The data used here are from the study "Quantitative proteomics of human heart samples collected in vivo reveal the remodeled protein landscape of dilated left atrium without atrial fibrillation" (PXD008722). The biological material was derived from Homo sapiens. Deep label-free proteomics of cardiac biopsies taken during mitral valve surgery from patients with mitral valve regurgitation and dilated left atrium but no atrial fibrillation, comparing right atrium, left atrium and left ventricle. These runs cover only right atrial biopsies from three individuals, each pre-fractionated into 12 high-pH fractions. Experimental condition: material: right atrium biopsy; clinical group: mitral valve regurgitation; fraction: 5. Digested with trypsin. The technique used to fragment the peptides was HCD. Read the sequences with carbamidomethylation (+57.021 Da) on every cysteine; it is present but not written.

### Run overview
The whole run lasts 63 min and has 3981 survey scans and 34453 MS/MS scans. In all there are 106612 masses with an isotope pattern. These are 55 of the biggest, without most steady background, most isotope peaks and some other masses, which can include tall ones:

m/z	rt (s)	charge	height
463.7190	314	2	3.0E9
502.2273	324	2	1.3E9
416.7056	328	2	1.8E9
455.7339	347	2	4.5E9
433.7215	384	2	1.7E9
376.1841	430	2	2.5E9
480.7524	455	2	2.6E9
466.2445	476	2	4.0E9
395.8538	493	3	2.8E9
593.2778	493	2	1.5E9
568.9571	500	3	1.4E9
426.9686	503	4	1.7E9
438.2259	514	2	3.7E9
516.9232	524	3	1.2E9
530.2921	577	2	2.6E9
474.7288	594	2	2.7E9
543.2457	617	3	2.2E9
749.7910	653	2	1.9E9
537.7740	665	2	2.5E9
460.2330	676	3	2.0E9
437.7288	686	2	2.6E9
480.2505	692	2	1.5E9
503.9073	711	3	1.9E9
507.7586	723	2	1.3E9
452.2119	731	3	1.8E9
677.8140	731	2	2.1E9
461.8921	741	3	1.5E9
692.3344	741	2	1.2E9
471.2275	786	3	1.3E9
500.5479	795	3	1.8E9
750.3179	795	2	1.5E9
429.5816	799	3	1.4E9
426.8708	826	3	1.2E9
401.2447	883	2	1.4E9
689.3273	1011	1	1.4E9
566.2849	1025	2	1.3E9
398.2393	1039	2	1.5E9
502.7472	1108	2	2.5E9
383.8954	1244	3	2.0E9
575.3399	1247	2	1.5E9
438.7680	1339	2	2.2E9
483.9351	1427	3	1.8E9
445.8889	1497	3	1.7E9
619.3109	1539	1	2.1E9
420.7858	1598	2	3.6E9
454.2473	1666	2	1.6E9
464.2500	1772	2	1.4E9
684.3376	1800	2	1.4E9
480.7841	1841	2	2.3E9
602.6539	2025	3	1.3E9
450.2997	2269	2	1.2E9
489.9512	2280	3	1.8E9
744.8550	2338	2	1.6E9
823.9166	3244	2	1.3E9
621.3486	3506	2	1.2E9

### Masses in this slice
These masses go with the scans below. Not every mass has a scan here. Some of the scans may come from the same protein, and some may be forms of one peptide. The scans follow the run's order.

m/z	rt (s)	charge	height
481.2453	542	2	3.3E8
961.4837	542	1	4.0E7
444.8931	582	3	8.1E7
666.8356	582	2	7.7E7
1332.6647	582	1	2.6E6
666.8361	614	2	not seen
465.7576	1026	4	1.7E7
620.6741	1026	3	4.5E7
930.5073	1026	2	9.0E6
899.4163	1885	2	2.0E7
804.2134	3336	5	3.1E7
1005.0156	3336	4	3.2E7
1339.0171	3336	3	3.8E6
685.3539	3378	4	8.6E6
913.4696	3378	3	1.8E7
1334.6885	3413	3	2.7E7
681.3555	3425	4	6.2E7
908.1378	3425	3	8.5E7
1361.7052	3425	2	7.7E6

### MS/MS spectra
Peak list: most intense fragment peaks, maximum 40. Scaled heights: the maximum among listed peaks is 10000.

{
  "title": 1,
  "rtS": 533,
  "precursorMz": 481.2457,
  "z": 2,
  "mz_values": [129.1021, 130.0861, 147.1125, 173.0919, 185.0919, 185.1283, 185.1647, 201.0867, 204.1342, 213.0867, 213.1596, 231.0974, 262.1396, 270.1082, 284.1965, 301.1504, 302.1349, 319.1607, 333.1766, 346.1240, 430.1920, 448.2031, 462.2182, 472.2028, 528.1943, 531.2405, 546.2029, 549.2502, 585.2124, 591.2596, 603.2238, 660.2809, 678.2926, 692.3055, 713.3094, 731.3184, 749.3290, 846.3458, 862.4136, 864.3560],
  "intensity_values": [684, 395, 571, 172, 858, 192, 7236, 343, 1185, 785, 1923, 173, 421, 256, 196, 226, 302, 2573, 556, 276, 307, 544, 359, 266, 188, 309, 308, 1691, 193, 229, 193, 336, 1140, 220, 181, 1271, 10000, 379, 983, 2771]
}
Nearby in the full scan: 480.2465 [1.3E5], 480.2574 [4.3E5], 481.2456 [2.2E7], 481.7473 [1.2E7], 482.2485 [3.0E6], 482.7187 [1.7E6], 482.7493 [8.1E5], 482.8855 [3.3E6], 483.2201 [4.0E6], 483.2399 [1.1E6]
Leading candidate: VIAETEN(+0.98)GK, firm
Protein: Myosin-6 (MYH6, P13533)
Fragment assignments: 129.1021 = y(1)-H2O | 130.0861 = y(1)-NH3 | 147.1125 = y(1) | 173.0919 = internal AE-CO | 185.1283 = internal IA | 185.1647 = a(2) | 201.0867 = internal AE | 204.1342 = y(2) | 213.0867 = internal ET-H2O | 213.1596 = b(2) | 231.0974 = internal ET | 284.1965 = b(3) | 301.1504 = y(3)-H2O | 302.1349 = y(3)-NH3 | 319.1607 = y(3) | 346.1240 = internal TEN(+0.98) | 430.1920 = y(4)-H2O | 448.2031 = y(4) | 531.2405 = y(5)-H2O | 549.2502 = y(5) | 660.2809 = y(6)-H2O | 678.2926 = y(6) | 731.3184 = y(7)-H2O | 749.3290 = y(7) | 862.4136 = y(8)

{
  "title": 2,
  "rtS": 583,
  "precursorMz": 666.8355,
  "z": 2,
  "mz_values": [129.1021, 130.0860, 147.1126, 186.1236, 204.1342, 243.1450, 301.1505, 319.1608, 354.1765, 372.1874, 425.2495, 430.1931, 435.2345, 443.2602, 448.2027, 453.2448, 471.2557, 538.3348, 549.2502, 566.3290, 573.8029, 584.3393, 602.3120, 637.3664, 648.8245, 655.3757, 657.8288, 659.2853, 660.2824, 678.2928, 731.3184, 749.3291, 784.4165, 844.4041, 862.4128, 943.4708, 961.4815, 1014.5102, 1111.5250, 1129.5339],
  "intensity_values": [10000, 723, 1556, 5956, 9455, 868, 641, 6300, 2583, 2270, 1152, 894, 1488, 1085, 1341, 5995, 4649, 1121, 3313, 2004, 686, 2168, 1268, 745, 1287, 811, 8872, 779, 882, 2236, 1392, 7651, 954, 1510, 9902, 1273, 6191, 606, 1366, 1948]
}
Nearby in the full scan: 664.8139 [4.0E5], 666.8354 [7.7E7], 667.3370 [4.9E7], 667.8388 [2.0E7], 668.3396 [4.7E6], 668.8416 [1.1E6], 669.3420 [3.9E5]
Against scan 1, this peptide measures about 371.18 Da heavier. Recurring here: scan 1's y(1), y(2), y(3), y(4), y(5), y(6), y(7) and y(8). Moved by the same mass: scan 1's b(2) to 584.3393 (b(6) here), b(3) to 655.3757 (b(7) here).
Leading candidate: EGGKVIAETEN(+0.98)GK, firm
Protein: Myosin-6 (MYH6, P13533)
Fragment assignments: 129.1021 = y(1)-H2O | 130.0860 = y(1)-NH3 | 147.1126 = y(1) | 186.1236 = y(2)-H2O | 204.1342 = y(2) | 243.1450 = internal GGK | 301.1505 = y(3)-H2O | 319.1608 = y(3) | 354.1765 = b(4)-H2O | 372.1874 = b(4) | 430.1931 = y(4)-H2O | 443.2602 = a(5) | 448.2027 = y(4) | 453.2448 = b(5)-H2O | 471.2557 = b(5) | 549.2502 = y(5) | 566.3290 = b(6)-H2O | 573.8029 = y(11)^2 | 584.3393 = b(6) | 602.3120 = y(12)^2 | 637.3664 = b(7)-H2O | 655.3757 = b(7) | 657.8288 = precursor-H2O^2 | 660.2824 = y(6)-H2O | 678.2928 = y(6) | 731.3184 = y(7)-H2O | 749.3291 = y(7) | 784.4165 = b(8) | 844.4041 = y(8)-H2O | 862.4128 = y(8) | 943.4708 = y(9)-H2O | 961.4815 = y(9) | 1014.5102 = b(10) | 1111.5250 = b(11)-H2O | 1129.5339 = b(11)

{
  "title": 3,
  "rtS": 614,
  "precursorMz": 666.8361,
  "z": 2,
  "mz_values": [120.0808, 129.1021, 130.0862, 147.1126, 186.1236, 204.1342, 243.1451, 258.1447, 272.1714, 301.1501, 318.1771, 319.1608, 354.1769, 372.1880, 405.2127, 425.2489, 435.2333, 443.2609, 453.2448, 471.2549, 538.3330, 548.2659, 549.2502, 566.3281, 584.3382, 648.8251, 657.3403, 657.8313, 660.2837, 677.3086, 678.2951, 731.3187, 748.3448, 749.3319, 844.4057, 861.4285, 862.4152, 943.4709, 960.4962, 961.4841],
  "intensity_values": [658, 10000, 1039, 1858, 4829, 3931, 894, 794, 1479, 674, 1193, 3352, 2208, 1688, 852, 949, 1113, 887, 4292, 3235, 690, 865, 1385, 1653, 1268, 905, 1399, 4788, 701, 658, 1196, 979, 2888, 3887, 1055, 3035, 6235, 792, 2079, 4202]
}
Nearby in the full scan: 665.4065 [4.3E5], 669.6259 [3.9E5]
Same precursor as scan 2. Shared peaks include scan 2's y(1), y(2), y(3), y(5), y(6), y(7), y(8) and y(9).
Leading candidate: EGGKVIAETEN(+0.98)GK, firm
Protein: Myosin-6 (MYH6, P13533)
Fragment assignments: 129.1021 = y(1)-H2O | 130.0862 = y(1)-NH3 | 147.1126 = y(1) | 186.1236 = y(2)-H2O | 204.1342 = y(2) | 243.1451 = internal GGK | 301.1501 = y(3)-H2O | 319.1608 = y(3) | 354.1769 = b(4)-H2O | 372.1880 = b(4) | 443.2609 = a(5) | 453.2448 = b(5)-H2O | 471.2549 = b(5) | 549.2502 = y(5) | 566.3281 = b(6)-H2O | 584.3382 = b(6) | 657.8313 = precursor-H2O^2 | 660.2837 = y(6)-H2O | 678.2951 = y(6) | 731.3187 = y(7)-H2O | 749.3319 = y(7) | 844.4057 = y(8)-H2O | 862.4152 = y(8) | 943.4709 = y(9)-H2O | 961.4841 = y(9)

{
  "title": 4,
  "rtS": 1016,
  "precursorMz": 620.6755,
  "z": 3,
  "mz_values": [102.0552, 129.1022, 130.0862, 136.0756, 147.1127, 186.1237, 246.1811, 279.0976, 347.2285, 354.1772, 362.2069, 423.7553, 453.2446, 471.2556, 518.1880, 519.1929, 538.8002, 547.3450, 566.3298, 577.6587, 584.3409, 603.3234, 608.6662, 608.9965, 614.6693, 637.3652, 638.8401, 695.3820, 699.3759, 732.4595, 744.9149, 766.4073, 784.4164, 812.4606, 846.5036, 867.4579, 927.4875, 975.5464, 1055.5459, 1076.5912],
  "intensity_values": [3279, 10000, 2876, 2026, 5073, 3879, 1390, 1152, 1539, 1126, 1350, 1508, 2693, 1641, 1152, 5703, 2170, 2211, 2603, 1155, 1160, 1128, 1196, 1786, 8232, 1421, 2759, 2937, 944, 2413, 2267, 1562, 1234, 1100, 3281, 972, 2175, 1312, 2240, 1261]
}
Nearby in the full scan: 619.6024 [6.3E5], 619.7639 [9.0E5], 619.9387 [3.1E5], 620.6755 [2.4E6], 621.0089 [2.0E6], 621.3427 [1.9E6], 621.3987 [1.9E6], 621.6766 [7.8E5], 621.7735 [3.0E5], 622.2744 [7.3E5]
Against scan 3, this peptide measures about 527.35 Da heavier. The peaks in common include that scan's b(5), b(6) and y(1). Shifted by that mass: scan 3's y(3) to 846.5036 (y(8) here), y(5) to 1076.5912 (y(10) here).
Leading candidate: EGGKVIAETENGKTVTVK, firm
Protein: Myosin-6 (MYH6, P13533)
Fragment assignments: 102.0552 = a(1) | 129.1022 = y(1)-H2O | 130.0862 = y(1)-NH3 | 147.1127 = y(1) | 186.1237 = internal GK | 246.1811 = y(2) | 347.2285 = y(3) | 354.1772 = b(4)-H2O | 423.7553 = y(8)^2 | 453.2446 = b(5)-H2O | 471.2556 = b(5) | 538.8002 = y(10)^2 | 547.3450 = y(5) | 566.3298 = b(6)-H2O | 577.6587 = y(17)^3 | 584.3409 = b(6) | 603.3234 = y(11)^2 | 614.6693 = precursor-H2O^3 | 637.3652 = b(7)-H2O | 638.8401 = y(12)^2 | 695.3820 = y(13)^2 | 732.4595 = y(7) | 744.9149 = y(14)^2 | 766.4073 = b(8)-H2O | 784.4164 = b(8) | 846.5036 = y(8) | 867.4579 = b(9)-H2O | 975.5464 = y(9) | 1076.5912 = y(10)

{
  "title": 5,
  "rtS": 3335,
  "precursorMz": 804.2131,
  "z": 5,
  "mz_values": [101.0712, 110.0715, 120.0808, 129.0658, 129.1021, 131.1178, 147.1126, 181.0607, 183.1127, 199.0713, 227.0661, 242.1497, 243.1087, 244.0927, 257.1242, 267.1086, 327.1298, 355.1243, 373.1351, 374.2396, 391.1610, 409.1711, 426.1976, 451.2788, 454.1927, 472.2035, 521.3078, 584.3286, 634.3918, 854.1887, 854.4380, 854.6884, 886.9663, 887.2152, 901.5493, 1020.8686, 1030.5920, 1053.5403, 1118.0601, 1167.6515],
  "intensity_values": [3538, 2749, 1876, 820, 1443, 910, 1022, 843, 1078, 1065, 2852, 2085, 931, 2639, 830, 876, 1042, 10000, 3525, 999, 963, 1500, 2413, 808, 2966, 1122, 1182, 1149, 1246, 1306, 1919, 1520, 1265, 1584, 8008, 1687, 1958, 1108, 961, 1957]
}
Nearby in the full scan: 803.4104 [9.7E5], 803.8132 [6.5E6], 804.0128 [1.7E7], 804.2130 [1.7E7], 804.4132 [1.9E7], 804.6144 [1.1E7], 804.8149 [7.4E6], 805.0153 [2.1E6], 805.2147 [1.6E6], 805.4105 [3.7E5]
Leading candidate: EDQVLQQNPPKFDKIEDMAM(+15.99)LTFLHEPAVLFNLK with an M+2 precursor, tentative; else EDQVLQQNPPKFDKIEDM(+15.99)AMLTFLHEPAVLFNLK with an M+2 precursor, tentative
The fragments leave the site open.
Protein: Myosin-6 (MYH6, P13533)
Fragment assignments (best match): 101.0712 = immonium Q | 110.0715 = immonium H | 120.0808 = immonium F | 129.1021 = y(1)-H2O | 147.1126 = y(1) | 227.0661 = b(2)-H2O | 242.1497 = internal LQ | 243.1087 = internal QN | 244.0927 = internal DQ | 257.1242 = internal QQ | 267.1086 = internal HE | 355.1243 = b(3)-H2O | 373.1351 = b(3) | 374.2396 = y(3) | 451.2788 = y(8)^2 | 454.1927 = b(4)-H2O | 472.2035 = b(4) | 521.3078 = y(4) | 584.3286 = y(10)^2 | 634.3918 = y(5) | 901.5493 = y(8) | 1020.8686 = y(26)^3 | 1030.5920 = y(9) | 1053.5403 = y(18)^2 | 1118.0601 = y(19)^2 | 1167.6515 = y(10)

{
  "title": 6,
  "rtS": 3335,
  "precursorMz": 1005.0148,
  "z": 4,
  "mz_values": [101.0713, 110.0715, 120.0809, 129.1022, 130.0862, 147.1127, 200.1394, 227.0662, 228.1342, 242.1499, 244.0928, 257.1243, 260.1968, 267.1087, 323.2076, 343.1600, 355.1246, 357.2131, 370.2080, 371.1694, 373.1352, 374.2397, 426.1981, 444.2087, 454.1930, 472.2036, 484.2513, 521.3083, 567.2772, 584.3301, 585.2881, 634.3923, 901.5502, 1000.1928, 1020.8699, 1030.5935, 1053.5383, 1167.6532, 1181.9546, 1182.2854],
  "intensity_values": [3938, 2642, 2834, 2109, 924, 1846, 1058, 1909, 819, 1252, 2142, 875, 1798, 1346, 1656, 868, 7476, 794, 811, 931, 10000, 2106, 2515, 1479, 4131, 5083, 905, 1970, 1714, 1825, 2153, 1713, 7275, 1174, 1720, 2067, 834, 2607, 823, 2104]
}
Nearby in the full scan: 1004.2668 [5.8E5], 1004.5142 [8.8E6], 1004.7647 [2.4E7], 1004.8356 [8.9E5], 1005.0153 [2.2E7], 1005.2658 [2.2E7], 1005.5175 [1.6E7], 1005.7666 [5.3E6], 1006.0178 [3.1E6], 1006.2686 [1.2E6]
Leading candidate: EDQVLQQNPPKFDKIEDMAM(+15.99)LTFLHEPAVLFNLK with an M+2 precursor, tentative; else EDQVLQQNPPKFDKIEDM(+15.99)AMLTFLHEPAVLFNLK with an M+2 precursor, tentative
The fragments leave the site open.
Protein: Myosin-6 (MYH6, P13533)
Fragment assignments (best match): 101.0713 = immonium Q | 110.0715 = immonium H | 120.0809 = immonium F | 129.1022 = y(1)-H2O | 130.0862 = y(1)-NH3 | 147.1127 = y(1) | 200.1394 = internal QV-CO | 227.0662 = b(2)-H2O | 228.1342 = internal QV | 242.1499 = internal LQ | 244.0928 = internal DQ | 257.1243 = internal QQ | 260.1968 = y(2) | 267.1087 = internal HE | 323.2076 = internal PPK | 343.1600 = internal DQV | 355.1246 = b(3)-H2O | 357.2131 = y(3)-NH3 | 370.2080 = internal LQQ | 371.1694 = internal QQN | 373.1352 = b(3) | 374.2397 = y(3) | 444.2087 = a(4) | 454.1930 = b(4)-H2O | 472.2036 = b(4) | 484.2513 = internal LQQN | 521.3083 = y(4) | 567.2772 = b(5)-H2O | 584.3301 = y(10)^2 | 585.2881 = b(5) | 634.3923 = y(5) | 901.5502 = y(8) | 1020.8699 = y(26)^3 | 1030.5935 = y(9) | 1053.5383 = y(18)^2 | 1167.6532 = y(10) | 1181.9546 = y(30)^3 | 1182.2854 = y(30)^3+i

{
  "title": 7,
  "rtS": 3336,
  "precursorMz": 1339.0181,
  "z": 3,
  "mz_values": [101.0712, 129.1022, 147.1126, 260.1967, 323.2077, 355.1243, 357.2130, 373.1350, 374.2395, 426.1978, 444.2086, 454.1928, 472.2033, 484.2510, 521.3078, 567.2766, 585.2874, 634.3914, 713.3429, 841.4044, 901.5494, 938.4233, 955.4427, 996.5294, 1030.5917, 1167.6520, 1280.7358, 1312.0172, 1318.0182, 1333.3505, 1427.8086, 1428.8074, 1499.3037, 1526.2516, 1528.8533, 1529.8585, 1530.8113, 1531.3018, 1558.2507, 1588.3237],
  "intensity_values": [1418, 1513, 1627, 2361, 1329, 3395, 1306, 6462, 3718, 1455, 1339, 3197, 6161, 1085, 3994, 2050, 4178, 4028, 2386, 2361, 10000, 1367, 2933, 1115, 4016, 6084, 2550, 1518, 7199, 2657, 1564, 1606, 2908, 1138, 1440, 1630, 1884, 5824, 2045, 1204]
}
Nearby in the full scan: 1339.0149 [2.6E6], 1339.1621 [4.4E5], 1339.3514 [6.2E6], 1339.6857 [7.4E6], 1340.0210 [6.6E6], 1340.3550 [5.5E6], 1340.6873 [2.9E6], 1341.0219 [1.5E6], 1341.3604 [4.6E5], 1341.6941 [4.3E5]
Leading candidate: EDQVLQQNPPKFDKIEDM(+15.99)AMLTFLHEPAVLFNLK, tentative; else EDQVLQQNPPKFDKIEDMAM(+15.99)LTFLHEPAVLFNLK, tentative
The fragments leave the site open.
Protein: Myosin-6 (MYH6, P13533)
Fragment assignments (best match): 101.0712 = immonium Q | 129.1022 = y(1)-H2O | 147.1126 = y(1) | 260.1967 = y(2) | 323.2077 = internal PPK | 355.1243 = b(3)-H2O | 357.2130 = y(3)-NH3 | 373.1350 = b(3) | 374.2395 = y(3) | 444.2086 = a(4) | 454.1928 = b(4)-H2O | 472.2033 = b(4) | 484.2510 = internal LQQN | 521.3078 = y(4) | 567.2766 = b(5)-H2O | 585.2874 = b(5) | 634.3914 = y(5) | 713.3429 = b(6) | 841.4044 = b(7) | 901.5494 = y(8) | 938.4233 = b(8)-NH3 | 955.4427 = b(8) | 1030.5917 = y(9) | 1167.6520 = y(10) | 1280.7358 = y(11) | 1333.3505 = precursor-NH3^3 | 1427.8086 = y(12) | 1428.8074 = y(12)+i | 1528.8533 = y(13) | 1529.8585 = y(13)+i | 1530.8113 = y(26)^2 | 1531.3018 = y(26)^2+i

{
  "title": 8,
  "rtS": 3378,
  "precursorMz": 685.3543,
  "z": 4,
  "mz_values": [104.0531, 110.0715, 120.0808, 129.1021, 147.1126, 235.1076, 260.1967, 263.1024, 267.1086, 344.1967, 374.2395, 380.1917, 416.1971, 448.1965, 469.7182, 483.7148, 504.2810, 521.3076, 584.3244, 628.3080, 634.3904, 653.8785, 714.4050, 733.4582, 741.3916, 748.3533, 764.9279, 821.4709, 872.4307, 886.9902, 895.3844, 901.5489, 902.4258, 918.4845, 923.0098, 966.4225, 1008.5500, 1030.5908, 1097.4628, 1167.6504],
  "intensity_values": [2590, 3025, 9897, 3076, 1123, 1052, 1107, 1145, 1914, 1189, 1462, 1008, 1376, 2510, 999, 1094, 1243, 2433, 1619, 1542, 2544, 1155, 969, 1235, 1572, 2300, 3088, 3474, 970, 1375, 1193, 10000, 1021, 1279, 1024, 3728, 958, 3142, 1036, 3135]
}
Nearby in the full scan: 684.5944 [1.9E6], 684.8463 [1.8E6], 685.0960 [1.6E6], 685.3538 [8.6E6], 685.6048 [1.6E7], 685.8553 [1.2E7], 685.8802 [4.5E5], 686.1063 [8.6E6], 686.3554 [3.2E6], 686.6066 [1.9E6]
Leading candidate: FDKIEDM(+15.99)AMLTFLHEPAVLFNLK, firm
Protein: Myosin-6 (MYH6, P13533)
Fragment assignments: 104.0531 = immonium M | 110.0715 = immonium H | 120.0808 = immonium F | 129.1021 = y(1)-H2O | 147.1126 = y(1) | 235.1076 = a(2) | 260.1967 = y(2) | 263.1024 = b(2) | 267.1086 = internal HE | 374.2395 = y(3) | 380.1917 = internal LHE | 448.1965 = b(7)^2 | 483.7148 = b(8)^2 | 504.2810 = b(4) | 521.3076 = y(4) | 584.3244 = y(10)^2 | 634.3904 = y(5) | 714.4050 = y(12)^2 | 733.4582 = y(6) | 748.3533 = b(6) | 764.9279 = y(13)^2 | 821.4709 = y(14)^2 | 886.9902 = y(15)^2 | 895.3844 = b(7) | 901.5489 = y(8) | 902.4258 = b(8)-CH4SO | 966.4225 = b(8) | 1030.5908 = y(9) | 1097.4628 = b(9) | 1167.6504 = y(10)

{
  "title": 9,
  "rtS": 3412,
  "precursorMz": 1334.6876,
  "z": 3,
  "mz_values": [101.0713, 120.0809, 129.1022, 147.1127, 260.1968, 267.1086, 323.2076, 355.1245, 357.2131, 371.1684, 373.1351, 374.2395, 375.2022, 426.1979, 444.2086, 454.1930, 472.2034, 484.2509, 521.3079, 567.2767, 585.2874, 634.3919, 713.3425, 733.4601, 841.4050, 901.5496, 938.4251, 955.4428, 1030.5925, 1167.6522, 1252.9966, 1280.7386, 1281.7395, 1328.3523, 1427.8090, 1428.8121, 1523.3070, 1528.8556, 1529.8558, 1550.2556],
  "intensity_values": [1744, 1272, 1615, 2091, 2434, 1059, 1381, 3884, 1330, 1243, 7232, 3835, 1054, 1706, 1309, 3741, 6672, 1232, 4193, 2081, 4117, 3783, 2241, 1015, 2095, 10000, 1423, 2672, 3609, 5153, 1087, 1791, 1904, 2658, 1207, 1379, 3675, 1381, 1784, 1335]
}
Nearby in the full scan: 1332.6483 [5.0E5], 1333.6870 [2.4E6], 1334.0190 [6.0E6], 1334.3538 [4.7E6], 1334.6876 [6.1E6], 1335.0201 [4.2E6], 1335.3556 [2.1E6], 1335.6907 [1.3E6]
Leading candidate: EDQVLQQNPPKFDKIEDMAMLTFLHEPAVLFNLK with an M+3 precursor, firm
Protein: Myosin-6 (MYH6, P13533)
Fragment assignments: 101.0713 = immonium Q | 120.0809 = immonium F | 129.1022 = y(1)-H2O | 147.1127 = y(1) | 260.1968 = y(2) | 267.1086 = internal HE | 323.2076 = internal PPK | 355.1245 = b(3)-H2O | 357.2131 = y(3)-NH3 | 371.1684 = internal QQN | 373.1351 = b(3) | 374.2395 = y(3) | 375.2022 = internal LFN | 444.2086 = a(4) | 454.1930 = b(4)-H2O | 472.2034 = b(4) | 484.2509 = internal LQQN | 521.3079 = y(4) | 567.2767 = b(5)-H2O | 585.2874 = b(5) | 634.3919 = y(5) | 713.3425 = b(6) | 733.4601 = y(6) | 841.4050 = b(7) | 901.5496 = y(8) | 938.4251 = b(8)-NH3 | 955.4428 = b(8) | 1030.5925 = y(9) | 1167.6522 = y(10) | 1280.7386 = y(11) | 1281.7395 = y(11)+i | 1427.8090 = y(12) | 1428.8121 = y(12)+i | 1528.8556 = y(13) | 1529.8558 = y(13)+i

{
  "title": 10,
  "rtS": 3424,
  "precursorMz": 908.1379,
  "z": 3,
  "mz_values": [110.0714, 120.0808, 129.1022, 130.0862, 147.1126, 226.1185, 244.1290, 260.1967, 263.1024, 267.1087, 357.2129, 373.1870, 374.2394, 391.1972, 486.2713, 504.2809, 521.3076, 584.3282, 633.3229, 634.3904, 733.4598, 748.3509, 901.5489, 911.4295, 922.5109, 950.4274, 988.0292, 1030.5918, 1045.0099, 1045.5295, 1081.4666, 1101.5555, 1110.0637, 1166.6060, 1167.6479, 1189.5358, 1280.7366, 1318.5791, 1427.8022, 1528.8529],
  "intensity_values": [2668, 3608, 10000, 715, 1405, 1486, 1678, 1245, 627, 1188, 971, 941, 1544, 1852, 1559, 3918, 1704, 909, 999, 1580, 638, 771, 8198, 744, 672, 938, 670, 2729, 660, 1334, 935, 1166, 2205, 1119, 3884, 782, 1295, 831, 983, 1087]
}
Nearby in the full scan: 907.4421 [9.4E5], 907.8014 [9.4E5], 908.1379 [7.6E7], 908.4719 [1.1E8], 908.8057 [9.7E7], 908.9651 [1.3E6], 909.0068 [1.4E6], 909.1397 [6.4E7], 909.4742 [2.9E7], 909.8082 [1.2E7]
Relative to scan 8, this peptide measures about 16.00 Da lighter. Recurring here: scan 8's y(3), y(4), y(5), y(6), y(8), y(9), y(10) and y(10)^2. Moved by the same mass: that scan's b(8) to 950.4274, b(9) to 1081.4666.
Leading candidate: FDKIEDMAMLTFLHEPAVLFNLK, firm
Protein: Myosin-6 (MYH6, P13533)
Fragment assignments: 110.0714 = immonium H | 120.0808 = immonium F | 129.1022 = y(1)-H2O | 130.0862 = y(1)-NH3 | 147.1126 = y(1) | 244.1290 = b(4)-NH3^2 | 260.1967 = y(2) | 263.1024 = b(2) | 267.1087 = internal HE | 357.2129 = y(3)-NH3 | 373.1870 = b(3)-H2O | 374.2394 = y(3) | 391.1972 = b(3) | 486.2713 = b(4)-H2O | 504.2809 = b(4) | 521.3076 = y(4) | 584.3282 = y(10)^2 | 633.3229 = b(5) | 634.3904 = y(5) | 733.4598 = y(6) | 748.3509 = b(6) | 901.5489 = y(8) | 911.4295 = b(15)^2 | 922.5109 = y(16)^2 | 950.4274 = b(8) | 988.0292 = y(17)^2 | 1030.5918 = y(9) | 1045.0099 = b(18)^2 | 1081.4666 = b(9) | 1101.5555 = b(19)^2 | 1110.0637 = y(19)^2 | 1166.6060 = y(20)^2 | 1167.6479 = y(10) | 1280.7366 = y(11) | 1427.8022 = y(12) | 1528.8529 = y(13)

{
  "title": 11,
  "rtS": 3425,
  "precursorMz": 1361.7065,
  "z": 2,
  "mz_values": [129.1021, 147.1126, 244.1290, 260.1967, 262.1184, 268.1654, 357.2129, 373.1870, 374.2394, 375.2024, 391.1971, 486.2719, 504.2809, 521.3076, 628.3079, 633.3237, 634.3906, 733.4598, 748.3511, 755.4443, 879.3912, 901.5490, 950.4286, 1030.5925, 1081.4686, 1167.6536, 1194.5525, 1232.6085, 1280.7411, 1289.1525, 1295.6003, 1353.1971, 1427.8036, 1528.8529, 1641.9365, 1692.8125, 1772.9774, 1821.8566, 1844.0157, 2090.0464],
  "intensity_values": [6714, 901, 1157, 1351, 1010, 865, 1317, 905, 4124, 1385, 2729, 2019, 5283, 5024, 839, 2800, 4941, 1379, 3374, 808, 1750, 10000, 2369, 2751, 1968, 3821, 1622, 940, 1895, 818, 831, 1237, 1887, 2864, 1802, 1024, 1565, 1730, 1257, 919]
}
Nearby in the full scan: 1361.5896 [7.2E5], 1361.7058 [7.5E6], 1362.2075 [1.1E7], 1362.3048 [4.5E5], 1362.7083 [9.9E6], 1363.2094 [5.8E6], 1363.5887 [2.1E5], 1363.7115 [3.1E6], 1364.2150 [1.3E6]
The same neutral mass as scan 10, in a different charge state and at about the same time. The peaks in common include scan 10's y(5), y(6), y(8), y(9), y(10), y(11), y(12) and y(13).
Leading candidate: FDKIEDMAMLTFLHEPAVLFNLK, firm
Protein: Myosin-6 (MYH6, P13533)
Fragment assignments: 129.1021 = y(1)-H2O | 147.1126 = y(1) | 244.1290 = internal DK | 260.1967 = y(2) | 262.1184 = internal FN | 268.1654 = internal PAV | 357.2129 = y(3)-NH3 | 373.1870 = b(3)-H2O | 374.2394 = y(3) | 375.2024 = internal LFN | 391.1971 = b(3) | 486.2719 = b(4)-H2O | 504.2809 = b(4) | 521.3076 = y(4) | 633.3237 = b(5) | 634.3906 = y(5) | 733.4598 = y(6) | 748.3511 = b(6) | 879.3912 = b(7) | 901.5490 = y(8) | 950.4286 = b(8) | 1030.5925 = y(9) | 1081.4686 = b(9) | 1167.6536 = y(10) | 1194.5525 = b(10) | 1280.7411 = y(11) | 1295.6003 = b(11) | 1353.1971 = precursor-NH3^2 | 1427.8036 = y(12) | 1528.8529 = y(13) | 1641.9365 = y(14) | 1692.8125 = b(14) | 1772.9774 = y(15) | 1821.8566 = b(15) | 1844.0157 = y(16)

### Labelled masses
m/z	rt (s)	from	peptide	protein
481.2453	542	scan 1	VIAETEN(+0.98)GK	MYH6
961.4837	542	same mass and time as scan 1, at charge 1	VIAETEN(+0.98)GK	MYH6
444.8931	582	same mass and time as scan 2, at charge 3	EGGKVIAETEN(+0.98)GK	MYH6
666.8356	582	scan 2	EGGKVIAETEN(+0.98)GK	MYH6
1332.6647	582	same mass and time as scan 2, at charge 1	EGGKVIAETEN(+0.98)GK	MYH6
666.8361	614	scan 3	EGGKVIAETEN(+0.98)GK	MYH6
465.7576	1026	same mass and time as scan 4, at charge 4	EGGKVIAETENGKTVTVK	MYH6
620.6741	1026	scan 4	EGGKVIAETENGKTVTVK	MYH6
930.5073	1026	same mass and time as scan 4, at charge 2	EGGKVIAETENGKTVTVK	MYH6
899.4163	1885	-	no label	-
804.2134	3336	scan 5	EDQVLQQNPPKFDKIEDMAM(+15.99)LTFLHEPAVLFNLK with an M+2 precursor (site uncertain)	MYH6
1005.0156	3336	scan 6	EDQVLQQNPPKFDKIEDMAM(+15.99)LTFLHEPAVLFNLK with an M+2 precursor (site uncertain)	MYH6
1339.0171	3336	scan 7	EDQVLQQNPPKFDKIEDM(+15.99)AMLTFLHEPAVLFNLK (site uncertain)	MYH6
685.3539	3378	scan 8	FDKIEDM(+15.99)AMLTFLHEPAVLFNLK	MYH6
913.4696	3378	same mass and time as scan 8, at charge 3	FDKIEDM(+15.99)AMLTFLHEPAVLFNLK	MYH6
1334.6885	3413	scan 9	EDQVLQQNPPKFDKIEDMAMLTFLHEPAVLFNLK with an M+3 precursor	MYH6
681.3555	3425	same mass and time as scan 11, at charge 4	FDKIEDMAMLTFLHEPAVLFNLK	MYH6
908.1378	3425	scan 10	FDKIEDMAMLTFLHEPAVLFNLK	MYH6
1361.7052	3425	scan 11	FDKIEDMAMLTFLHEPAVLFNLK	MYH6

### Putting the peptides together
- Scans 1, 2, 3, 4, 5, 6, 7, 8, 9, 10 and 11: 5 peptides of Myosin-6 (MYH6, P13533). These scans cover residues 55-106 of its 1939 residues.